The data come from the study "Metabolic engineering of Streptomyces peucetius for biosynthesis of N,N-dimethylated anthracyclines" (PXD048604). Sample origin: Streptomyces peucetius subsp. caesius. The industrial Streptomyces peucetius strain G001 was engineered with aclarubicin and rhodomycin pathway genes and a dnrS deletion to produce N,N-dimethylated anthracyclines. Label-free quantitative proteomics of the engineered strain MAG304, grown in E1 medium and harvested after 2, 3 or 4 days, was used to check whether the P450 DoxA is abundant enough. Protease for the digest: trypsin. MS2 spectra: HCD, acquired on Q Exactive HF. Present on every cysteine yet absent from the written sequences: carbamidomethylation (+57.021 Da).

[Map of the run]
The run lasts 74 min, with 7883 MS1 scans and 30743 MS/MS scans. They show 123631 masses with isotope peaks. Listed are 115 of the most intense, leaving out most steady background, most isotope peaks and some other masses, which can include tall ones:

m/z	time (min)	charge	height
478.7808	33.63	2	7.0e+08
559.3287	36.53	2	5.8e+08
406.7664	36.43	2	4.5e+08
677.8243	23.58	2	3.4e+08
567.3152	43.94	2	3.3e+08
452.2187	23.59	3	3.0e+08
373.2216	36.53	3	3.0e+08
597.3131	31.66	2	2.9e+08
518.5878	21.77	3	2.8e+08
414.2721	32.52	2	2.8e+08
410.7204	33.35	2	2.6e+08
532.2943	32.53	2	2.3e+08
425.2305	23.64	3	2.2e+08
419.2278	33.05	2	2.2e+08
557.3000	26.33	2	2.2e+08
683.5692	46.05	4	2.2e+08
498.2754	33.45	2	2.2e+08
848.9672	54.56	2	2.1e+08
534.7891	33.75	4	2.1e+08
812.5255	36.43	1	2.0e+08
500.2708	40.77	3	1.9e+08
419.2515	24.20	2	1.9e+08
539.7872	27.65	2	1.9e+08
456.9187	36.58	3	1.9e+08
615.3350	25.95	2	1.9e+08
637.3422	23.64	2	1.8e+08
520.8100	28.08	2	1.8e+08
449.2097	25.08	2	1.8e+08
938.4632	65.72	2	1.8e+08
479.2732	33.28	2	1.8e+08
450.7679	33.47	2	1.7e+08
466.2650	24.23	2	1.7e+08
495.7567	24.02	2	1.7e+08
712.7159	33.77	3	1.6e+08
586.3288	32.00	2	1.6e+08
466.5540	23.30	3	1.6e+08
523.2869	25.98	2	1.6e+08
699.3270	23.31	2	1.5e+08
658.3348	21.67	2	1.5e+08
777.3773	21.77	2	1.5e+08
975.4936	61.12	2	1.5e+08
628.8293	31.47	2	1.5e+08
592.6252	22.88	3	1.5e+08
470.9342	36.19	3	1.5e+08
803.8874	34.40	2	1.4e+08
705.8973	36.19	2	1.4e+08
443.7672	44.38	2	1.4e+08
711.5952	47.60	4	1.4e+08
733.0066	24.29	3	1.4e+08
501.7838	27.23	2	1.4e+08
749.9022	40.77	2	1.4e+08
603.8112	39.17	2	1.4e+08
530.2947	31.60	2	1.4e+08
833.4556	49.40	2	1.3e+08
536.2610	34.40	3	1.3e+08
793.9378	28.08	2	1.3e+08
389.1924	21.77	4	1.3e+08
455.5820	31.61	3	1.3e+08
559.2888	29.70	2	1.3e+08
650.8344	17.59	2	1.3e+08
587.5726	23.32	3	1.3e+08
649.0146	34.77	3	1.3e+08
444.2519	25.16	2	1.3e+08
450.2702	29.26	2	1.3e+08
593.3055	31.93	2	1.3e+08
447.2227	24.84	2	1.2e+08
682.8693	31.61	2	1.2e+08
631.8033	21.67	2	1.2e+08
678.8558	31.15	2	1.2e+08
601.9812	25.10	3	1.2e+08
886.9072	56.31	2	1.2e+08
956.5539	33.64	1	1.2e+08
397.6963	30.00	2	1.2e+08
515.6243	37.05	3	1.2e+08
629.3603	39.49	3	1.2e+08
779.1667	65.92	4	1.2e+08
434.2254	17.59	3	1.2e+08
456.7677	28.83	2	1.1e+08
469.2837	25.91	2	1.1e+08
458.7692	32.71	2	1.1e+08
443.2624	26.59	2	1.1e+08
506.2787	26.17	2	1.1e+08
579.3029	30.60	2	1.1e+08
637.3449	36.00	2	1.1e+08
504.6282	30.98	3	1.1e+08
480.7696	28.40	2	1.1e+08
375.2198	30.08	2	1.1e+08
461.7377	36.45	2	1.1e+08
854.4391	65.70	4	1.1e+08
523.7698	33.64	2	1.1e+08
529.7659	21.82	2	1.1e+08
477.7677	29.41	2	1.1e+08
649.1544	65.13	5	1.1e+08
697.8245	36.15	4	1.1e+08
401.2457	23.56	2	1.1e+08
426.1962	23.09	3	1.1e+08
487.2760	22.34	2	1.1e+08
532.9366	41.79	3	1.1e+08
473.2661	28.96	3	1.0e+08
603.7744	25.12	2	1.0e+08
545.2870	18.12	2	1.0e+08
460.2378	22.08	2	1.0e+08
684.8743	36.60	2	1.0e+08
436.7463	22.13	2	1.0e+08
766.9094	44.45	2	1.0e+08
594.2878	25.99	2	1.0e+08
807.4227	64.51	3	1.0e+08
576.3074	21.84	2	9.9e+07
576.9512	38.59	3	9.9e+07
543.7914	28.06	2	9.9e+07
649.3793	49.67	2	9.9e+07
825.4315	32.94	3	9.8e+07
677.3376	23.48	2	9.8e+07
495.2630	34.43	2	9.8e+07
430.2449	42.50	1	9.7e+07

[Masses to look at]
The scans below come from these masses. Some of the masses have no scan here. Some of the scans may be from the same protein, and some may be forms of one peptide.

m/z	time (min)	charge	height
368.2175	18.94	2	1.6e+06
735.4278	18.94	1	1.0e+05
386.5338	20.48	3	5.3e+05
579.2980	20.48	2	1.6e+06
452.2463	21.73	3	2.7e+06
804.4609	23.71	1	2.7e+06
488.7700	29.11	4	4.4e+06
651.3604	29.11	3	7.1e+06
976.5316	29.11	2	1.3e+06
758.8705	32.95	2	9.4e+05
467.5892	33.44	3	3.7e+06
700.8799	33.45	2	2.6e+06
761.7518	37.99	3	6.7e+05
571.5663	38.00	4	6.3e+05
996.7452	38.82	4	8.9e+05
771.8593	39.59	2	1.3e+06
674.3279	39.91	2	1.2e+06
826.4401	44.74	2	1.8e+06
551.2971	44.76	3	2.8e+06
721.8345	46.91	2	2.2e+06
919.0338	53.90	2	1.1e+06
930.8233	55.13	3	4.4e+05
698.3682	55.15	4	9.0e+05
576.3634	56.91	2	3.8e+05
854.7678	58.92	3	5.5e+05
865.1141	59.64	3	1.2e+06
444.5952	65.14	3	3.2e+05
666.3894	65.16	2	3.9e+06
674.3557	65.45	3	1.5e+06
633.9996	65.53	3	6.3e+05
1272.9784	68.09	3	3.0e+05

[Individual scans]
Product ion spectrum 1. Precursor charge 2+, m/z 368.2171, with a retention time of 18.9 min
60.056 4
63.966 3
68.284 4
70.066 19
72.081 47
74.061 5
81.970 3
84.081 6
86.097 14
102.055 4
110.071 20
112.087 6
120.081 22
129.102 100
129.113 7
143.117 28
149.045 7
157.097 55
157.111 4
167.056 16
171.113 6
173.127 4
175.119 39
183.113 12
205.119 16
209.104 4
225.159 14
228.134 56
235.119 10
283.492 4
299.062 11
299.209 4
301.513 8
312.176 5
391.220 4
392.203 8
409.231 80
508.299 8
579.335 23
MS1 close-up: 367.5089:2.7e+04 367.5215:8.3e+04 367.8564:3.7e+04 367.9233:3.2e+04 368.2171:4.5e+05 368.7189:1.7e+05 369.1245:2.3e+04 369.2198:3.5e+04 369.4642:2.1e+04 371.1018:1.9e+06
Call: GVAVPHR
Est. probability: 0.99
Peak identities: 175.119 is y1 +R; 312.176 is y2 +H; 409.231 is y3 +P; 508.299 is y4 +V; 579.335 is y5 +A; 157.097 is b2 +GV; 228.134 is b3 +A; 391.220 is y3-H2O; 392.203 is y3-NH3; 129.102 is a2; 143.117 is int. VA-CO; 171.113 is int. VA; 235.119 is int. PH; 70.066 is immonium P; 72.081 is immonium V; 110.071 is immonium H; 112.087 is immonium R-NH3; 129.113 is immonium R

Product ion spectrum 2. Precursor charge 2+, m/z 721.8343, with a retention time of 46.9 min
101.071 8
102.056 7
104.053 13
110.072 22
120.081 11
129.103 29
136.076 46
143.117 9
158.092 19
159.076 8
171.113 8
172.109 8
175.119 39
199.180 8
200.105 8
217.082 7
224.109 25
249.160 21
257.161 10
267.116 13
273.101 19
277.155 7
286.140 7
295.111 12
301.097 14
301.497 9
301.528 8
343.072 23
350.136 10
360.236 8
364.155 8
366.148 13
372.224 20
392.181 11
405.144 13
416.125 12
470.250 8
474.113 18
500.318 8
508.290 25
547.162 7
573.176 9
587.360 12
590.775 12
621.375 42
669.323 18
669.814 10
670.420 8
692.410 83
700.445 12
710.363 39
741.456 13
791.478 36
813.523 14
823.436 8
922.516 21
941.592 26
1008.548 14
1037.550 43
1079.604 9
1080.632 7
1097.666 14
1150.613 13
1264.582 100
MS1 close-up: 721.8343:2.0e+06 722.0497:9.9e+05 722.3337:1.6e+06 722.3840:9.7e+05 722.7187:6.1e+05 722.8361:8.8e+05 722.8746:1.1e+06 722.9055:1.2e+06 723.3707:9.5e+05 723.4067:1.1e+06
Call: none found

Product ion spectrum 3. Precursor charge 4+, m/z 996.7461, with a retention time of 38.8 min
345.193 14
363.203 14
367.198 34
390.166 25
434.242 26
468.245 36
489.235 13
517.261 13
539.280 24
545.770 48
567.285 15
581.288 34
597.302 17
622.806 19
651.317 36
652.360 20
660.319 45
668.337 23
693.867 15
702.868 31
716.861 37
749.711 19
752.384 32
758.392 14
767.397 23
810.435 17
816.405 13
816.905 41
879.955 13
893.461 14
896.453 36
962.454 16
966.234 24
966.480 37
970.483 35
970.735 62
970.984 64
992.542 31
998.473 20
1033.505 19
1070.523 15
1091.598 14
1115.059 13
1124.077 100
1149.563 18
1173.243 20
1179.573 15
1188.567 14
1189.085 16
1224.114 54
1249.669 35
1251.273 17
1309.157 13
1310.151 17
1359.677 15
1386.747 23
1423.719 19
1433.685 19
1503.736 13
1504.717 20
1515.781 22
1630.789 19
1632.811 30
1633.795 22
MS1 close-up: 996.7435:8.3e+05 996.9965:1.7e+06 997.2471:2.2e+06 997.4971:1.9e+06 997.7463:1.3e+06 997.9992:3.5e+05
Call: no reliable match

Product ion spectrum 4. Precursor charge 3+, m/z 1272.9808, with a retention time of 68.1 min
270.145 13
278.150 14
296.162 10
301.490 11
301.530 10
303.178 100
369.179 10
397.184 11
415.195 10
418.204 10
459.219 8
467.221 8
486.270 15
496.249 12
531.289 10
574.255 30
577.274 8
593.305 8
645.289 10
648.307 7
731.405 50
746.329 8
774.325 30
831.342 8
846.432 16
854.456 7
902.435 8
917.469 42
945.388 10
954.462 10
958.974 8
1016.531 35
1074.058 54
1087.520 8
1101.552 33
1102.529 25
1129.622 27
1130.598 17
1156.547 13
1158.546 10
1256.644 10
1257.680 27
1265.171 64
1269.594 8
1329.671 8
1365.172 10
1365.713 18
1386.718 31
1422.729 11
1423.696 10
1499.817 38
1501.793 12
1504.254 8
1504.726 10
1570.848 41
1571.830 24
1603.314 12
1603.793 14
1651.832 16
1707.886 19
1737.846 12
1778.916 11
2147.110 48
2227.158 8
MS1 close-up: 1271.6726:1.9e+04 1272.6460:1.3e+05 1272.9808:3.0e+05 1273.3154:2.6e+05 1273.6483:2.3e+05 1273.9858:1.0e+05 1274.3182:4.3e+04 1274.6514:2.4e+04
Call: unassigned

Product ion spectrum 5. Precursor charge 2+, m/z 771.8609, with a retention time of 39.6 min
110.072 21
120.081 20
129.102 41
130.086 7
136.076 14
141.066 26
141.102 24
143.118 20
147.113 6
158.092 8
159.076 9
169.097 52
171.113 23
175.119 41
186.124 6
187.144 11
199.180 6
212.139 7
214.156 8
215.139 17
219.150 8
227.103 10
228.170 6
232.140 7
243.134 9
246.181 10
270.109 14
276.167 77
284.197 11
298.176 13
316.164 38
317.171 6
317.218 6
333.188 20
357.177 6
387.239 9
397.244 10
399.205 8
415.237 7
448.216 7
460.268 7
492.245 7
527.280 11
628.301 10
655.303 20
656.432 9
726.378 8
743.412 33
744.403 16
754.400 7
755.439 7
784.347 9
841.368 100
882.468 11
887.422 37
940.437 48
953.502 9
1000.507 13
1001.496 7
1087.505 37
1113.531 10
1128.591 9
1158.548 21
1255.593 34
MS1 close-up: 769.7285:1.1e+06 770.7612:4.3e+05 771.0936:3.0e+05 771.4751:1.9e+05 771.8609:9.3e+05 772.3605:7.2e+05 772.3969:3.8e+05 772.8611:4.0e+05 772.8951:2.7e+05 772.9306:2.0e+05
Call: GTEPAFVGEYTDTR
Est. probability: 0.99
Peak identities: 175.119 is y1 +R; 276.167 is y2 +T; 492.245 is y4 +TD; 655.303 is y5 +Y; 784.347 is y6 +E; 841.368 is y7 +G; 940.437 is y8 +V; 1087.505 is y9 +F; 1158.548 is y10 +A; 1255.593 is y11 +P; 628.301 is y11++; 159.076 is b2 +GT; 158.092 is y1-NH3; 141.066 is b2-H2O; 270.109 is b3-H2O; 141.102 is int. PA-CO; 169.097 is int. PA; 227.103 is int. EP; 316.164 is int. PAF; 415.237 is int. PAFV; 120.081 is immonium F; 136.076 is immonium Y

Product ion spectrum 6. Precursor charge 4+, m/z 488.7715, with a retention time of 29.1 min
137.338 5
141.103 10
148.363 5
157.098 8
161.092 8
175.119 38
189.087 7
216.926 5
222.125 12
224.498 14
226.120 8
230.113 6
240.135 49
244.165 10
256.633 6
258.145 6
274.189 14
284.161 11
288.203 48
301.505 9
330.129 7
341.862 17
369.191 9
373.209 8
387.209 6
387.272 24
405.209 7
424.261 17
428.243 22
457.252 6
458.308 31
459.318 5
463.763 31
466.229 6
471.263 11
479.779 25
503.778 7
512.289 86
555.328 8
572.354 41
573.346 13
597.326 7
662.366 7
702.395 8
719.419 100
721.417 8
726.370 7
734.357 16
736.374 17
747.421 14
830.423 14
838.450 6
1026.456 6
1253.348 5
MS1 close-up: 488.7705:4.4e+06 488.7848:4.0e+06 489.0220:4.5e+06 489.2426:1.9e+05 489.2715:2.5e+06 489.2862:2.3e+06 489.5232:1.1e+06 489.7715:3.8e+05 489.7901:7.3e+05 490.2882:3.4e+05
Call: TSLAKEEAVPAGAGRPEIR
Est. probability: 0.99
Peak identities: 175.119 is y1 +R; 288.203 is y2 +I; 428.243 is y8++; 463.763 is y9++ +A; 512.289 is y10++ +P; 341.862 is y10+++; 189.087 is b2 +TS; 373.209 is b4 +LA; 830.423 is b8; 838.450 is y8-NH3; 503.778 is y10-NH3++; 284.161 is b3-H2O; 161.092 is a2; 226.120 is int. PAG; 330.129 is int. EEA

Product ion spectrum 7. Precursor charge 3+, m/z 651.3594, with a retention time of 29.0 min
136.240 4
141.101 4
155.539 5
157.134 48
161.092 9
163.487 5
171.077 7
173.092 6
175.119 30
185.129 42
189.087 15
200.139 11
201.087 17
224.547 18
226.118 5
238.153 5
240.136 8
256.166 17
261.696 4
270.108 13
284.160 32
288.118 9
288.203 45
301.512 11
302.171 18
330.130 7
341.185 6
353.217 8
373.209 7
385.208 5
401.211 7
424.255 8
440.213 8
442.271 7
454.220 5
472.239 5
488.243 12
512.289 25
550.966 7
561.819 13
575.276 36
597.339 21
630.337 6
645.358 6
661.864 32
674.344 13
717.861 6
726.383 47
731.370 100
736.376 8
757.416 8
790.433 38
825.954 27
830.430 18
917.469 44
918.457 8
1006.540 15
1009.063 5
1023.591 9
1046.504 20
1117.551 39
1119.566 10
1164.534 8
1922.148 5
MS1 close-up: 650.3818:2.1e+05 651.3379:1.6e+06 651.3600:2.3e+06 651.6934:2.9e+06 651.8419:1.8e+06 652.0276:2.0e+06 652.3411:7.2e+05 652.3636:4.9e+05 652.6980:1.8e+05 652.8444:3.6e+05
Same neutral mass as scan 6, at another charge and at about the same time. Recurring here: that scan's b2, b4, b8, y1, y2 and y10++.
Call: TSLAKEEAVPAGAGRPEIR
Est. probability: 0.99
Peak identities: 175.119 is y1 +R; 288.203 is y2 +I; 512.289 is y10++; 561.819 is y11++ +V; 597.339 is y12++ +A; 661.864 is y13++ +E; 726.383 is y14++ +E; 790.433 is y15++ +K; 825.954 is y16++ +A; 550.966 is y16+++; 189.087 is b2 +TS; 302.171 is b3 +L; 373.209 is b4 +A; 830.430 is b8; 1006.540 is y10-NH3; 171.077 is b2-H2O; 284.160 is b3-H2O; 161.092 is a2; 645.358 is prec-H2O+++; 226.118 is int. PAG; 330.130 is int. EEA
Probable second peptide in the scan: AIAESVGVSSPER [z=2] - 185.129 is b2; 256.166 is b3; 385.208 is b4; 472.239 is b5; 575.276 is y5; 674.344 is y6; 731.370 is y7; 917.469 is y9; 1117.551 is y11

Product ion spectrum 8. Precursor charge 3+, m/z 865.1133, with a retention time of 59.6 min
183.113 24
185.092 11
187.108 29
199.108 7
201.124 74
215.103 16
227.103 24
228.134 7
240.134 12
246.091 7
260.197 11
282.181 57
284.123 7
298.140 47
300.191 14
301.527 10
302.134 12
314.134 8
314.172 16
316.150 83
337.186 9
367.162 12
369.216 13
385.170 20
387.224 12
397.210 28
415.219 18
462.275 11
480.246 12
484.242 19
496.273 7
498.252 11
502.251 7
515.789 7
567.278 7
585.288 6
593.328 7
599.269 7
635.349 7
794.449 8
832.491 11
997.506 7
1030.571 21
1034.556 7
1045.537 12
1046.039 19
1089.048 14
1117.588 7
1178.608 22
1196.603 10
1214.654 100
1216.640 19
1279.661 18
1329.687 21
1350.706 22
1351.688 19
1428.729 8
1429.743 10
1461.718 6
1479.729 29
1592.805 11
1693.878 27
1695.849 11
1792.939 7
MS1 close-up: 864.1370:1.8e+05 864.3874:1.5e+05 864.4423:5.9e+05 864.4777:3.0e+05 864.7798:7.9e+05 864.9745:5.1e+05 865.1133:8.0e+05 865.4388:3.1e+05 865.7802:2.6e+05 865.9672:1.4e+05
Call: TVDVSPEAVTIEATGSSDKLEAMLK at M+2
Est. probability: 0.99
Source protein: Acetolactate synthase small subunit (ilvN, A0ABY6ICI3)
Peak identities: 260.197 is y2 +LK; 462.275 is y4 +AM; 832.491 is y7 +KLE; 1034.556 is y9 +SD; 1178.608 is y11 +GS; 1279.661 is y12 +T; 1350.706 is y13 +A; 1479.729 is y14 +E; 1592.805 is y15 +I; 1693.878 is y16 +T; 1792.939 is y17 +V; 1045.537 is y20++ +PEA; 1089.048 is y21++ +S; 201.124 is b2 +TV; 316.150 is b3 +D; 415.219 is b4 +V; 502.251 is b5 +S; 1461.718 is y14-H2O; 183.113 is b2-H2O; 298.140 is b3-H2O; 397.210 is b4-H2O; 484.242 is b5-H2O; 387.224 is a4; 185.092 is int. SP; 187.108 is int. VS; 199.108 is int. PE-CO; 215.103 is int. VD; 227.103 is int. PE; 284.123 is int. DVS-H2O; 302.134 is int. DVS; 314.134 is int. SPE; 314.172 is int. VDV; 385.170 is int. SPEA; 498.252 is int. PEAVT; 1046.039 is y20++ isotope

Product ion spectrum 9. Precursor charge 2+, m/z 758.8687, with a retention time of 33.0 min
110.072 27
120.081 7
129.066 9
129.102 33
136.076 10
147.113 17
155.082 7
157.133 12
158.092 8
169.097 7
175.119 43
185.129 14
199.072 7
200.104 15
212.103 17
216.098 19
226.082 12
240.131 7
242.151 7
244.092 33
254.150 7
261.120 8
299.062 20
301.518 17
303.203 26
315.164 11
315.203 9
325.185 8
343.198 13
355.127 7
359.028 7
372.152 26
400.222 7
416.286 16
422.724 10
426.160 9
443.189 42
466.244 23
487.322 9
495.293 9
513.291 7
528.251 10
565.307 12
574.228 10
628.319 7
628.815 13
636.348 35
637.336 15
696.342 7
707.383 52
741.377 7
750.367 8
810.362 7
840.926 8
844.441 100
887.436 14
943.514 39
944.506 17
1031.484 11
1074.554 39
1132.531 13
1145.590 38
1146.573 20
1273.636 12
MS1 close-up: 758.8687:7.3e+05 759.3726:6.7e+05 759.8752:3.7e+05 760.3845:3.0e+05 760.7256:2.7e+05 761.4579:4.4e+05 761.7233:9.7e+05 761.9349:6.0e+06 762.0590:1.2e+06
Call: NEQAMVHAAVGYAR
Est. probability: 0.99
Peak identities: 175.119 is y1 +R; 466.244 is y4 +GYA; 565.307 is y5 +V; 636.348 is y6 +A; 707.383 is y7 +A; 844.441 is y8 +H; 422.724 is y8++; 943.514 is y9 +V; 1074.554 is y10 +M; 1145.590 is y11 +A; 1273.636 is y12 +Q; 637.336 is y12++; 244.092 is b2 +NE; 372.152 is b3 +Q; 443.189 is b4 +A; 574.228 is b5 +M; 810.362 is b7 +VH; 158.092 is y1-NH3; 628.815 is y12-NH3++; 226.082 is b2-H2O; 355.127 is b3-NH3; 426.160 is b4-NH3; 216.098 is a2; 750.367 is prec-NH3++; 200.104 is int. QA; 242.151 is int. AAV; 110.072 is immonium H; 136.076 is immonium Y

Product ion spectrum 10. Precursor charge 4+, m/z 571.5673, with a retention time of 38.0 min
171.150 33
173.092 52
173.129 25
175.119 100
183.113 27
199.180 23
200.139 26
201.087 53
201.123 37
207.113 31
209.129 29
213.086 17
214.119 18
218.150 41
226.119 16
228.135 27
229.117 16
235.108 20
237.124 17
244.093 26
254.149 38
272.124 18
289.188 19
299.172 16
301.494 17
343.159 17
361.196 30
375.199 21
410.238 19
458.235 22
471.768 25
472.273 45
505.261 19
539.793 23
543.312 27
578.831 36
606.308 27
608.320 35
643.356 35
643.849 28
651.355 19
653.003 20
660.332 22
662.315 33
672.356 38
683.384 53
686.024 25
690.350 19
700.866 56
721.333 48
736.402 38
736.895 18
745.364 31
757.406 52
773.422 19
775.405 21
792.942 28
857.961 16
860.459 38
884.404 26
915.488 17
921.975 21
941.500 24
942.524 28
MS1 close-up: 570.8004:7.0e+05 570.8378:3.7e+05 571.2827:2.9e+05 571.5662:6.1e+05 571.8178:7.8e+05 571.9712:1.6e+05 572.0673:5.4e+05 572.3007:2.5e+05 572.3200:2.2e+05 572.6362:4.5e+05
Call: VKVNEELKQHFRPEFLNR
Est. probability: 0.99
Peak identities: 175.119 is y1 +R; 775.405 is y6; 539.793 is y8++ +FR; 608.320 is y9++ +H; 672.356 is y10++ +Q; 736.402 is y11++ +K; 792.942 is y12++ +L; 921.975 is y14++ +EE; 653.003 is y15+++ +N; 686.024 is y16+++ +V; 941.500 is b15++; 757.406 is y6-H2O; 343.159 is int. VNE; 375.199 is int. FLN

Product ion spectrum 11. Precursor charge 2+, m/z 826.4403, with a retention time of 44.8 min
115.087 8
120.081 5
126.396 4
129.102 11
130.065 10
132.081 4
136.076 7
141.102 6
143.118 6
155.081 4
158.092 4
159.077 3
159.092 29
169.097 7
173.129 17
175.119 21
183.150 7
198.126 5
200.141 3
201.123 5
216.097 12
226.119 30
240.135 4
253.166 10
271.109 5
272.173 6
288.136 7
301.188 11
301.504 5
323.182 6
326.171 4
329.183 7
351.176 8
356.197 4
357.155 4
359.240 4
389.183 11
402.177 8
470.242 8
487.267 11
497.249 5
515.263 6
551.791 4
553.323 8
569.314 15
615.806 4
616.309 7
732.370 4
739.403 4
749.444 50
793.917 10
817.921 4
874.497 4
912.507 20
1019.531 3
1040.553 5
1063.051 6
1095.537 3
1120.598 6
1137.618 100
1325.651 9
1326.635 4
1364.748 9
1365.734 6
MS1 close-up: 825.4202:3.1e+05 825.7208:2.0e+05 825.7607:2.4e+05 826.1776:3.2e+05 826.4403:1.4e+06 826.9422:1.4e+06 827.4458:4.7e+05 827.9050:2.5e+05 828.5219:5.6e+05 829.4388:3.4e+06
Call: WTGGLPQYPVGHLAR
Est. probability: 0.99
Peak identities: 175.119 is y1 +R; 359.240 is y3 +LA; 553.323 is y5 +GH; 749.444 is y7 +PV; 912.507 is y8 +Y; 1137.618 is y10 +PQ; 569.314 is y10++; 1364.748 is y13 +GGL; 288.136 is b2 +WT; 402.177 is b4 +GG; 515.263 is b5 +L; 158.092 is y1-NH3; 1120.598 is y10-NH3; 497.249 is b5-H2O; 487.267 is a5; 817.921 is prec-NH3++; 159.077 is int. TG; 198.126 is int. PQ-CO; 216.097 is int. TGG; 226.119 is int. PQ; 329.183 is int. TGGL; 389.183 is int. PQY; 136.076 is immonium Y; 159.092 is immonium W

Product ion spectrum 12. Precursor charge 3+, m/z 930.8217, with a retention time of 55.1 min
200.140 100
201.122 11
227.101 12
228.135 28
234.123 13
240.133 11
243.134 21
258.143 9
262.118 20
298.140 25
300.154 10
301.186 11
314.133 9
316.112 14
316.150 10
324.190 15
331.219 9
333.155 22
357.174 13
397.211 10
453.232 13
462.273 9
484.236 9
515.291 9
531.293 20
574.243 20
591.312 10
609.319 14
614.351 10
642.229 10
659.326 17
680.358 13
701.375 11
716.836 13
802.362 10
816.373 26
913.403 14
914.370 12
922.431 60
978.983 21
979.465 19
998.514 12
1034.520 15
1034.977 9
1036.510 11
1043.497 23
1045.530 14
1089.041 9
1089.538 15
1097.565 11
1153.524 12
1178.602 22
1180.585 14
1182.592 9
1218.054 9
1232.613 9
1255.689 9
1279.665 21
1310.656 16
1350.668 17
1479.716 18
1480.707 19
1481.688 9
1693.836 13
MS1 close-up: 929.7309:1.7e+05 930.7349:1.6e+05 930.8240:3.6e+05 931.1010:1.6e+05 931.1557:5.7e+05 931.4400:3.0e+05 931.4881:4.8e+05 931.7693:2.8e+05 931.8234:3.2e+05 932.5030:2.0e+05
Call: AKTVDVSPEAVTIEATGSSDKLEAMLK
Est. probability: 0.99
Source protein: Acetolactate synthase small subunit (ilvN, A0ABY6ICI3)
Peak identities: 462.273 is y4; 591.312 is y5 +E; 1178.602 is y11; 1279.665 is y12 +T; 1350.668 is y13 +A; 1479.716 is y14 +E; 1693.836 is y16 +TI; 1045.530 is y20++; 1089.041 is y21++ +S; 200.140 is b2 +AK; 301.186 is b3 +T; 515.291 is b5 +VD; 258.143 is b5++; 614.351 is b6 +V; 701.375 is b7 +S; 998.514 is b10 +PEA; 1097.565 is b11 +V; 1036.510 is y20-H2O++; 298.140 is int. PEA; 300.154 is int. EAV; 314.133 is int. SPE; 316.150 is int. TVD; 1089.538 is y21++ isotope; 1480.707 is y14 isotope

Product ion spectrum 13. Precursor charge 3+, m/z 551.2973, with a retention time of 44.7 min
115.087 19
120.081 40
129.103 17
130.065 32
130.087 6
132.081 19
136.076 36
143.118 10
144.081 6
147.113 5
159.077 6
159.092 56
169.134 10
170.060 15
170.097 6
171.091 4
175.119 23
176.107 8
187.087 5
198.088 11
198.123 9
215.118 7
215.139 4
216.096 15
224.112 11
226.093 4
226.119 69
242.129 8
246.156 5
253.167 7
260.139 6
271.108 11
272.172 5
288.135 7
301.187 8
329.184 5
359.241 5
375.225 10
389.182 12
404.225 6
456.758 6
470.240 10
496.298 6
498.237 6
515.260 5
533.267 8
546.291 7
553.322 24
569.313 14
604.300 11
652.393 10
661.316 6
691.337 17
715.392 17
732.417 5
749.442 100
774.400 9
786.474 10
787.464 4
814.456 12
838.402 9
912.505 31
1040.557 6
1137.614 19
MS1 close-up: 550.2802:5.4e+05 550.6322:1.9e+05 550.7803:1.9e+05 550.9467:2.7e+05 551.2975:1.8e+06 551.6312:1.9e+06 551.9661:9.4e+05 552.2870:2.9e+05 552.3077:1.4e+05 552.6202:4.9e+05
Same neutral mass as scan 11, at another charge and at about the same time. The peaks in common include scan 11's b5, y1, y3, y5, y7, y8, y10 and y10++.
Call: WTGGLPQYPVGHLAR
Est. probability: 0.99
Peak identities: 175.119 is y1 +R; 246.156 is y2 +A; 359.241 is y3 +L; 496.298 is y4 +H; 553.322 is y5 +G; 652.393 is y6 +V; 749.442 is y7 +P; 375.225 is y7++; 912.505 is y8 +Y; 456.758 is y8++; 1040.557 is y9 +Q; 1137.614 is y10 +P; 569.313 is y10++; 288.135 is b2 +WT; 515.260 is b5 +GGL; 732.417 is y7-NH3; 260.139 is a2; 159.077 is int. TG; 198.088 is int. TGG-H2O; 198.123 is int. PQ-CO; 216.096 is int. TGG; 226.119 is int. PQ; 329.184 is int. TGGL; 389.182 is int. PQY; 136.076 is immonium Y; 159.092 is immonium W

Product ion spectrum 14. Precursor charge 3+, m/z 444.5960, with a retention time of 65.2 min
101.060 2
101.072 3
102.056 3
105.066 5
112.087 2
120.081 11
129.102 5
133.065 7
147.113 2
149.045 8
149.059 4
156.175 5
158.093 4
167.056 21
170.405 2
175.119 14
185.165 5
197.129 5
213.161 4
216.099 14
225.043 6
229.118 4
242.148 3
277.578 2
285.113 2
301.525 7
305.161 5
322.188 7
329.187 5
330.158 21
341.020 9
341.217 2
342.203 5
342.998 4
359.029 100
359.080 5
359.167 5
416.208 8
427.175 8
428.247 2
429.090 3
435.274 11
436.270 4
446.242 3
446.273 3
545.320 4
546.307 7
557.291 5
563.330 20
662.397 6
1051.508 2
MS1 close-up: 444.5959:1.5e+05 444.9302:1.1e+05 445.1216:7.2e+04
Call: SQIVEIVQLFR
Est. probability: 0.99
Source protein: Acetolactate synthase small subunit (ilvN, A0ABY6ICI3)
Peak identities: 175.119 is y1 +R; 322.188 is y2 +F; 435.274 is y3 +L; 563.330 is y4 +Q; 662.397 is y5 +V; 216.099 is b2 +SQ; 329.187 is b3 +I; 428.247 is b4 +V; 557.291 is b5 +E; 158.093 is y1-NH3; 305.161 is y2-NH3; 545.320 is y4-H2O; 546.307 is y4-NH3; 341.217 is int. QIV; 342.203 is int. IVE; 101.072 is immonium Q; 102.056 is immonium E; 112.087 is immonium R-NH3; 120.081 is immonium F

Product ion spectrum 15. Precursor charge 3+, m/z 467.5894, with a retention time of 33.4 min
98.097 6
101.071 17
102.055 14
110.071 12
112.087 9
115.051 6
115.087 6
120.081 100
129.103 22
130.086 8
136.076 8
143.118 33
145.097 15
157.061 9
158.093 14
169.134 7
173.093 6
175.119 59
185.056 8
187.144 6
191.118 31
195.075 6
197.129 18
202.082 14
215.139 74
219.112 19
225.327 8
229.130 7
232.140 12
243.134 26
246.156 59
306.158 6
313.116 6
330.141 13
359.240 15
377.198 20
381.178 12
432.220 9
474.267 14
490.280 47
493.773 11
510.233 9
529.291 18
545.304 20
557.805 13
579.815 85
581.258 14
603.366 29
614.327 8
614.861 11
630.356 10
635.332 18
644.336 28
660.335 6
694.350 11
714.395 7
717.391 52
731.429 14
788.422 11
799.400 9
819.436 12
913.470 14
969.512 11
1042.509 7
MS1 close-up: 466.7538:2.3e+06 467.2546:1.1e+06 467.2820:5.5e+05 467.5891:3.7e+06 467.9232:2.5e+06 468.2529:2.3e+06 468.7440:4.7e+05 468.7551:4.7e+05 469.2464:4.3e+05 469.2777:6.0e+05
Call: LETAGIRDLGEAR
Est. probability: 0.99
Source protein: FMN dependent NADH:quinone oxidoreductase (azoR, A0ABY6IFV2)
Peak identities: 175.119 is y1 +R; 246.156 is y2 +A; 432.220 is y4 +GE; 545.304 is y5 +L; 660.335 is y6 +D; 493.773 is y9++ +GIR; 529.291 is y10++ +A; 579.815 is y11++ +T; 644.336 is y12++ +E; 243.134 is b2 +LE; 158.093 is y1-NH3; 229.130 is y2-NH3; 799.400 is y7-NH3; 969.512 is y9-NH3; 635.332 is y12-H2O++; 215.139 is a2; 102.055 is immonium E; 112.087 is immonium R-NH3

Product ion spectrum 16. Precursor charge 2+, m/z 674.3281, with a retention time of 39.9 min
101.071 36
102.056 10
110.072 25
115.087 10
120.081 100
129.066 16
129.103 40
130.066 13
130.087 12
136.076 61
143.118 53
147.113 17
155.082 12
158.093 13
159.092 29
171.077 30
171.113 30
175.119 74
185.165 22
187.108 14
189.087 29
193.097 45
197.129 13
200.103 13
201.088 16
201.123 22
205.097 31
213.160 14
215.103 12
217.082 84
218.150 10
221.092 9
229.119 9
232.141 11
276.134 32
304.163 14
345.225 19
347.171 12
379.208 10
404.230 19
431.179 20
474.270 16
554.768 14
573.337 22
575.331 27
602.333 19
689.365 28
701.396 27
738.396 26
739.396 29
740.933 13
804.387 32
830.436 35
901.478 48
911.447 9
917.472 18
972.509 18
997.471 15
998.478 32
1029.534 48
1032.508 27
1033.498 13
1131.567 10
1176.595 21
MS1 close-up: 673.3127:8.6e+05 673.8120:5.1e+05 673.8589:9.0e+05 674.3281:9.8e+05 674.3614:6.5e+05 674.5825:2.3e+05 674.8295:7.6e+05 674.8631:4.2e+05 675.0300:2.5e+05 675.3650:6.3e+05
Call: WAEVLATDTEGR
Est. probability: 0.40
Peak identities: 175.119 is y1 +R; 232.141 is y2 +G; 158.093 is y1-NH3; 102.056 is immonium E; 159.092 is immonium W

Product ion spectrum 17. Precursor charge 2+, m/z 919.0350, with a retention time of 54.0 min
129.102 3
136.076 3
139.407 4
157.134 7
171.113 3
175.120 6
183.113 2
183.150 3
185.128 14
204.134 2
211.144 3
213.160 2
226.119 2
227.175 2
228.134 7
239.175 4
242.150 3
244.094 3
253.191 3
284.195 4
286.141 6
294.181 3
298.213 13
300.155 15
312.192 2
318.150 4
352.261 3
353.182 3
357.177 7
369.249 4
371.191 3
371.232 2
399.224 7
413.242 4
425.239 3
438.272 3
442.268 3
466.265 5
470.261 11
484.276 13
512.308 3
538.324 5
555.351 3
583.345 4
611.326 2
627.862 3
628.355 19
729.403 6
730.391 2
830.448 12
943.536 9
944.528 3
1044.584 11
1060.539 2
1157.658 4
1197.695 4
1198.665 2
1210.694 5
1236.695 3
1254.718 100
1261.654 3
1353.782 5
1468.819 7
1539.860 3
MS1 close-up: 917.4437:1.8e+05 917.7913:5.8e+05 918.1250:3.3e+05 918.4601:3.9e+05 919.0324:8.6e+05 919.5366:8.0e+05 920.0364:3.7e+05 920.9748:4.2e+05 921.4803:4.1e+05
Call: no peptide assigned

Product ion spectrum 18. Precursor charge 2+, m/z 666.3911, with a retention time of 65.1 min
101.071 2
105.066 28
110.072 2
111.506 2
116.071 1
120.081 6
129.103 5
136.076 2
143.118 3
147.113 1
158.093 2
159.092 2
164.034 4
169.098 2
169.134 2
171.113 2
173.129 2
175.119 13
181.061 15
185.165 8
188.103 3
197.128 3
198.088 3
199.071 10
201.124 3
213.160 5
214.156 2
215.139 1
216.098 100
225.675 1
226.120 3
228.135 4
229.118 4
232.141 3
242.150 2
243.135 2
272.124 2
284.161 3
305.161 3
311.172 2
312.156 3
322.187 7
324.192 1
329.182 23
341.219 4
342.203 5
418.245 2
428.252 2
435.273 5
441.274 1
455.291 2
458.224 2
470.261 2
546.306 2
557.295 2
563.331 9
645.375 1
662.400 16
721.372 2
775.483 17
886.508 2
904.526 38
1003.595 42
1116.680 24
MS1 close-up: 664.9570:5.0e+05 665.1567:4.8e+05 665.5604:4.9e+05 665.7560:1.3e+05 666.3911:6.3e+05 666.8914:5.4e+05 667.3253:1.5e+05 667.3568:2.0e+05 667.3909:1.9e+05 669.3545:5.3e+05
The same neutral mass as scan 14, in a different charge state and at about the same time. Recurring here: scan 14's b3, b4, b5, y1, y2, y3, y4 and y5.
Call: SQIVEIVQLFR
Est. probability: 0.99
Source protein: Acetolactate synthase small subunit (ilvN, A0ABY6ICI3)
Peak identities: 175.119 is y1 +R; 322.187 is y2 +F; 435.273 is y3 +L; 563.331 is y4 +Q; 662.400 is y5 +V; 775.483 is y6 +I; 904.526 is y7 +E; 1003.595 is y8 +V; 1116.680 is y9 +I; 216.098 is b2 +SQ; 329.182 is b3 +I; 428.252 is b4 +V; 557.295 is b5 +E; 158.093 is y1-NH3; 305.161 is y2-NH3; 418.245 is y3-NH3; 546.306 is y4-NH3; 645.375 is y5-NH3; 886.508 is y7-H2O; 198.088 is b2-H2O; 199.071 is b2-NH3; 311.172 is b3-H2O; 312.156 is b3-NH3; 188.103 is a2; 185.165 is int. IV-CO; 201.124 is int. VE-CO; 213.160 is int. IV; 214.156 is int. QI-CO; 215.139 is int. EI-CO; 228.135 is int. VQ; 229.118 is int. VE; 242.150 is int. QI; 243.135 is int. EI; 324.192 is int. IVE-H2O; 341.219 is int. QIV; 342.203 is int. IVE; 441.274 is int. VEIV; 455.291 is int. IVEI; 470.261 is int. QIVE; 101.071 is immonium Q; 120.081 is immonium F

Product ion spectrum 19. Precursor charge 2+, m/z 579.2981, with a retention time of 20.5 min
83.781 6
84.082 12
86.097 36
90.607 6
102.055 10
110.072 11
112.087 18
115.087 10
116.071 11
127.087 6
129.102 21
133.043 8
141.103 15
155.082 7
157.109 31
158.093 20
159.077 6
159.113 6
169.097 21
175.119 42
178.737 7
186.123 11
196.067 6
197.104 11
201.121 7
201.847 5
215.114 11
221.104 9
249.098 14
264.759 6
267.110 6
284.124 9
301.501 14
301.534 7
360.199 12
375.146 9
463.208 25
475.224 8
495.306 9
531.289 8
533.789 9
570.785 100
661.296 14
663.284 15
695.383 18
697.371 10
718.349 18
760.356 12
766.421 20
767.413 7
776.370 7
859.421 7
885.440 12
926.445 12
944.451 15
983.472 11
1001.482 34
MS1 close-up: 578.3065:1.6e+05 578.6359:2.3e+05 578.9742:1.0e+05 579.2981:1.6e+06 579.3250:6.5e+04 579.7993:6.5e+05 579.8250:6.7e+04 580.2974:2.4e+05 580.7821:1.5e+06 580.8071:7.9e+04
Call: RGPAIAEACGR
Est. probability: 0.99
Peak identities: 175.119 is y1 +R; 463.208 is y4 +ACG; 663.284 is y6 +AE; 776.370 is y7 +I; 1001.482 is y10 +GPA; 495.306 is b5; 695.383 is b7 +AE; 766.421 is b8 +A; 926.445 is b9 +C; 983.472 is b10 +G; 157.109 is y1-H2O; 158.093 is y1-NH3; 215.114 is y2-NH3; 375.146 is y3-NH3; 197.104 is b2-NH3; 570.785 is prec-NH3++; 127.087 is int. GP-CO; 141.103 is int. PA-CO; 155.082 is int. GP; 169.097 is int. PA; 86.097 is immonium L/I; 102.055 is immonium E; 112.087 is immonium R-NH3; 133.043 is immonium C(cam)

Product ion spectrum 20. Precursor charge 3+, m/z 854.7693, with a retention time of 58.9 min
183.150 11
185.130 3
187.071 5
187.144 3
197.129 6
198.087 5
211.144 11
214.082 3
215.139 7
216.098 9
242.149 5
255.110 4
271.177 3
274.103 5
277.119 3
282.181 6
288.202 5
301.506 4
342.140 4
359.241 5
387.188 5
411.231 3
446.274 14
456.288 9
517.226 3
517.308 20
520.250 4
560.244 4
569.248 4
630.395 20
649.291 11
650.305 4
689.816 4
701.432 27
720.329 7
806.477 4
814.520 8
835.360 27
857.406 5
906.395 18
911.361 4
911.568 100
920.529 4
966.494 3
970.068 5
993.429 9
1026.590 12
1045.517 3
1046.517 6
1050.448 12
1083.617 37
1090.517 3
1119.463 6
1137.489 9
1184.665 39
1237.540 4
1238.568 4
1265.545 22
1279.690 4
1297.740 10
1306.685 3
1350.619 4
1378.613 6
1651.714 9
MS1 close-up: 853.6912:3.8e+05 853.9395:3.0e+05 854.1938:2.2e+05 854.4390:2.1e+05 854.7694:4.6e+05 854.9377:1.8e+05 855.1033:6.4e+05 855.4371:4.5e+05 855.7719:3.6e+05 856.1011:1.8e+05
Call: SREFEADASGSQLTGDPLALASALR
Est. probability: 0.99
Peak identities: 288.202 is y2 +LR; 359.241 is y3 +A; 446.274 is y4 +S; 517.308 is y5 +A; 630.395 is y6 +L; 701.432 is y7 +A; 814.520 is y8 +L; 911.568 is y9 +P; 456.288 is y9++; 1026.590 is y10 +D; 1083.617 is y11 +G; 1184.665 is y12 +T; 1297.740 is y13 +L; 520.250 is b4; 649.291 is b5 +E; 720.329 is b6 +A; 835.360 is b7 +D; 906.395 is b8 +A; 993.429 is b9 +S; 1050.448 is b10 +G; 1137.489 is b11 +S; 569.248 is b11++; 1265.545 is b12 +Q; 1378.613 is b13 +L; 689.816 is b13++; 1651.714 is b16 +TGD; 271.177 is y2-NH3; 1119.463 is b11-H2O; 560.244 is b11-H2O++; 1237.540 is a12; 183.150 is int. PL-CO; 185.130 is int. LA; 187.071 is int. AD; 187.144 is int. LT-CO; 197.129 is int. LT-H2O; 198.087 is int. SQ-H2O; 211.144 is int. PL; 215.139 is int. LT; 216.098 is int. SQ; 242.149 is int. QL; 274.103 is int. DAS; 277.119 is int. EF; 282.181 is int. PLA; 387.188 is int. LTGD

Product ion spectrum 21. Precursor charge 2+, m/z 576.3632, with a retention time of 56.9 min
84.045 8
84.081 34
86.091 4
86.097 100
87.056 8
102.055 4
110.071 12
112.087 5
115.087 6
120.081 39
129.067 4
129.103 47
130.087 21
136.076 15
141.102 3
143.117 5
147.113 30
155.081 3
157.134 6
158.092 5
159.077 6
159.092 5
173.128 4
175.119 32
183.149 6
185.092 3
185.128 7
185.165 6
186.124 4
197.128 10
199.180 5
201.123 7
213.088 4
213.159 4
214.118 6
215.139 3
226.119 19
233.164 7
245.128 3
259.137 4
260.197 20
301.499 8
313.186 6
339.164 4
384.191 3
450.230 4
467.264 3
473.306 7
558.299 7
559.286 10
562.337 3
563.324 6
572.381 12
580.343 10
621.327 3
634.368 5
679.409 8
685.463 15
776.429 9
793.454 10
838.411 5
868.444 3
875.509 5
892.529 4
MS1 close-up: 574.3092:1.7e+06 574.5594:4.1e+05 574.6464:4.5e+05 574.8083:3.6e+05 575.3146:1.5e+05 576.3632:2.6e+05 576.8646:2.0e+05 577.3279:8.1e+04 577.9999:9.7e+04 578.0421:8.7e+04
Call: (-17.03)-QLNKLVNVLK
Est. probability: 0.99
Source protein: Acetolactate synthase small subunit (ilvN, A0ABY6ICI3)
Peak identities: 147.113 is y1 +K; 260.197 is y2 +L; 473.306 is y4 +NV; 572.381 is y5 +V; 685.463 is y6 +L; 339.164 is b3 +(-17.03)-QLN; 467.264 is b4 +K; 580.343 is b5 +L; 679.409 is b6 +V; 793.454 is b7 +N; 892.529 is b8 +V; 129.103 is y1-H2O; 130.087 is y1-NH3; 450.230 is b4-NH3; 562.337 is b5-H2O; 563.324 is b5-NH3; 776.429 is b7-NH3; 875.509 is b8-NH3; 84.045 is a1; 197.128 is a2; 185.165 is int. LV-CO; 186.124 is int. VN-CO; 213.159 is int. LV; 214.118 is int. VN; 313.186 is int. VNV; 84.081 is immonium K-NH3; 86.097 is immonium L/I; 87.056 is immonium N

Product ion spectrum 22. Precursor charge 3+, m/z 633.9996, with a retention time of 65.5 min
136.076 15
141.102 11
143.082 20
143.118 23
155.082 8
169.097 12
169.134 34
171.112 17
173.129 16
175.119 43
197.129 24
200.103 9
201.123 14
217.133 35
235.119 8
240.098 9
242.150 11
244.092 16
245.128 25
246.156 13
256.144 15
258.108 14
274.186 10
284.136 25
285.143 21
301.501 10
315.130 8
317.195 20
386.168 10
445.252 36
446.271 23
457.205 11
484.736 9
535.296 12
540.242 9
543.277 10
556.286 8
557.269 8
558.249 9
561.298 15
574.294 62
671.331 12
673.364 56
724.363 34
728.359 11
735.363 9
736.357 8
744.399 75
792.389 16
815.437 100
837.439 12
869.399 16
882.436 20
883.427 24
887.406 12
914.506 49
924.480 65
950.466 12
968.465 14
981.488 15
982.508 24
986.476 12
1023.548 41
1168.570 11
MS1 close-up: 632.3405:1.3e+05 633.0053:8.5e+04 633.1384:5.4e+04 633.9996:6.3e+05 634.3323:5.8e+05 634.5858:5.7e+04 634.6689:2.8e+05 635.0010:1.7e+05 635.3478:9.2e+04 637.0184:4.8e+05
Call: AADQATLDTVVAAVEQAAR
Est. probability: 0.99
Peak identities: 175.119 is y1 +R; 246.156 is y2 +A; 317.195 is y3 +A; 445.252 is y4 +Q; 574.294 is y5 +E; 673.364 is y6 +V; 744.399 is y7 +A; 815.437 is y8 +A; 914.506 is y9 +V; 143.082 is b2 +AA; 258.108 is b3 +D; 386.168 is b4 +Q; 457.205 is b5 +A; 558.249 is b6 +T; 671.331 is b7 +L; 887.406 is b9 +DT; 986.476 is b10 +V; 556.286 is y5-H2O; 557.269 is y5-NH3; 240.098 is b3-H2O; 540.242 is b6-H2O; 869.399 is b9-H2O; 968.465 is b10-H2O; 143.118 is int. VA-CO; 171.112 is int. VA; 173.129 is int. TV-CO; 200.103 is int. QA; 201.123 is int. TV; 242.150 is int. VAA; 244.092 is int. DQ; 315.130 is int. ADQ

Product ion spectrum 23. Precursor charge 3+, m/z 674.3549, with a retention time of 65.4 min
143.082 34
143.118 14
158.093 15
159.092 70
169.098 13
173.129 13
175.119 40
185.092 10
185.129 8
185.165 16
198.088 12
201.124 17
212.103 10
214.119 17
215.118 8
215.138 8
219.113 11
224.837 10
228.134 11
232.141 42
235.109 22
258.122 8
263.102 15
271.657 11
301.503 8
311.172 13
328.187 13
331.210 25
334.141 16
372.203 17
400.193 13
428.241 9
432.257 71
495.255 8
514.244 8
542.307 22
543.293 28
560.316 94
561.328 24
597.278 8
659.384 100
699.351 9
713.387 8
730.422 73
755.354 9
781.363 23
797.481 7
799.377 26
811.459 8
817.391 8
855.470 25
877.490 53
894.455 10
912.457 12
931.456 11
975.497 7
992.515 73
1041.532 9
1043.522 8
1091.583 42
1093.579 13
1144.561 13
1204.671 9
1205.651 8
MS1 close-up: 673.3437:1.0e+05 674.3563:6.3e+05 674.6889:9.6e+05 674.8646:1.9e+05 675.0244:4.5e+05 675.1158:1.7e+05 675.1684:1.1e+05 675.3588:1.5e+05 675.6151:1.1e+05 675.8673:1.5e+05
Call: AAAWGGTTTIVDFAVQTVGR
Est. probability: 0.99
Peak identities: 175.119 is y1 +R; 232.141 is y2 +G; 331.210 is y3 +V; 432.257 is y4 +T; 560.316 is y5 +Q; 659.384 is y6 +V; 730.422 is y7 +A; 877.490 is y8 +F; 992.515 is y9 +D; 1091.583 is y10 +V; 1204.671 is y11 +I; 143.082 is b2 +AA; 214.119 is b3 +A; 514.244 is b6 +WGG; 817.391 is b9 +TTT; 1144.561 is b12 +IVD; 158.093 is y1-NH3; 542.307 is y5-H2O; 543.293 is y5-NH3; 271.657 is y5-H2O++; 597.278 is b7-H2O; 799.377 is b9-H2O; 912.457 is b10-H2O; 173.129 is int. TV-CO; 201.124 is int. TV; 215.138 is int. TI; 219.113 is int. FA; 228.134 is int. VQ; 235.109 is int. DF-CO; 258.122 is int. AW; 263.102 is int. DF; 328.187 is int. IVD; 334.141 is int. DFA; 159.092 is immonium W

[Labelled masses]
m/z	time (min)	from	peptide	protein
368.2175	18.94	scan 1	GVAVPHR	-
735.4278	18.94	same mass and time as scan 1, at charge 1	GVAVPHR	-
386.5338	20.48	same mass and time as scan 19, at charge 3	RGPAIAEACGR	-
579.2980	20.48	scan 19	RGPAIAEACGR	-
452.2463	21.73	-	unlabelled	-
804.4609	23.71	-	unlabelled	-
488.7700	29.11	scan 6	TSLAKEEAVPAGAGRPEIR	-
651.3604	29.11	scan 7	TSLAKEEAVPAGAGRPEIR	-
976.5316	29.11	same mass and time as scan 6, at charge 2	TSLAKEEAVPAGAGRPEIR	-
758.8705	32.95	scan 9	NEQAMVHAAVGYAR	-
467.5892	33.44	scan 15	LETAGIRDLGEAR	azoR
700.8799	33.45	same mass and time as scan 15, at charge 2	LETAGIRDLGEAR	azoR
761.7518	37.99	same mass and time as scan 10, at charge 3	VKVNEELKQHFRPEFLNR	-
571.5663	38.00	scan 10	VKVNEELKQHFRPEFLNR	-
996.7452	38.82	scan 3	unlabelled	-
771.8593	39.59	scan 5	GTEPAFVGEYTDTR	-
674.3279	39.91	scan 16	WAEVLATDTEGR (only a guess)	-
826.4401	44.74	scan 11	WTGGLPQYPVGHLAR	-
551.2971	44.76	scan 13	WTGGLPQYPVGHLAR	-
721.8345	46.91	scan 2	unlabelled	-
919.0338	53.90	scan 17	unlabelled	-
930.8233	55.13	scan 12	AKTVDVSPEAVTIEATGSSDKLEAMLK	ilvN
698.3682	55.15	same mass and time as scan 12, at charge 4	AKTVDVSPEAVTIEATGSSDKLEAMLK	ilvN
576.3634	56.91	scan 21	(-17.03)-QLNKLVNVLK	ilvN
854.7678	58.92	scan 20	SREFEADASGSQLTGDPLALASALR	-
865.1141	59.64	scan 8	TVDVSPEAVTIEATGSSDKLEAMLK at M+2	ilvN
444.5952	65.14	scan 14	SQIVEIVQLFR	ilvN
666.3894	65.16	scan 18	SQIVEIVQLFR	ilvN
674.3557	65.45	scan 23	AAAWGGTTTIVDFAVQTVGR	-
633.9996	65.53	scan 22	AADQATLDTVVAAVEQAAR	-
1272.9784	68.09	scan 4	unlabelled	-

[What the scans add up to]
- Scans 8, 12, 14, 18 and 21: 4 peptides of Acetolactate synthase small subunit (ilvN, A0ABY6ICI3). These scans cover residues 64-73 and 100-137 of its 174 residues.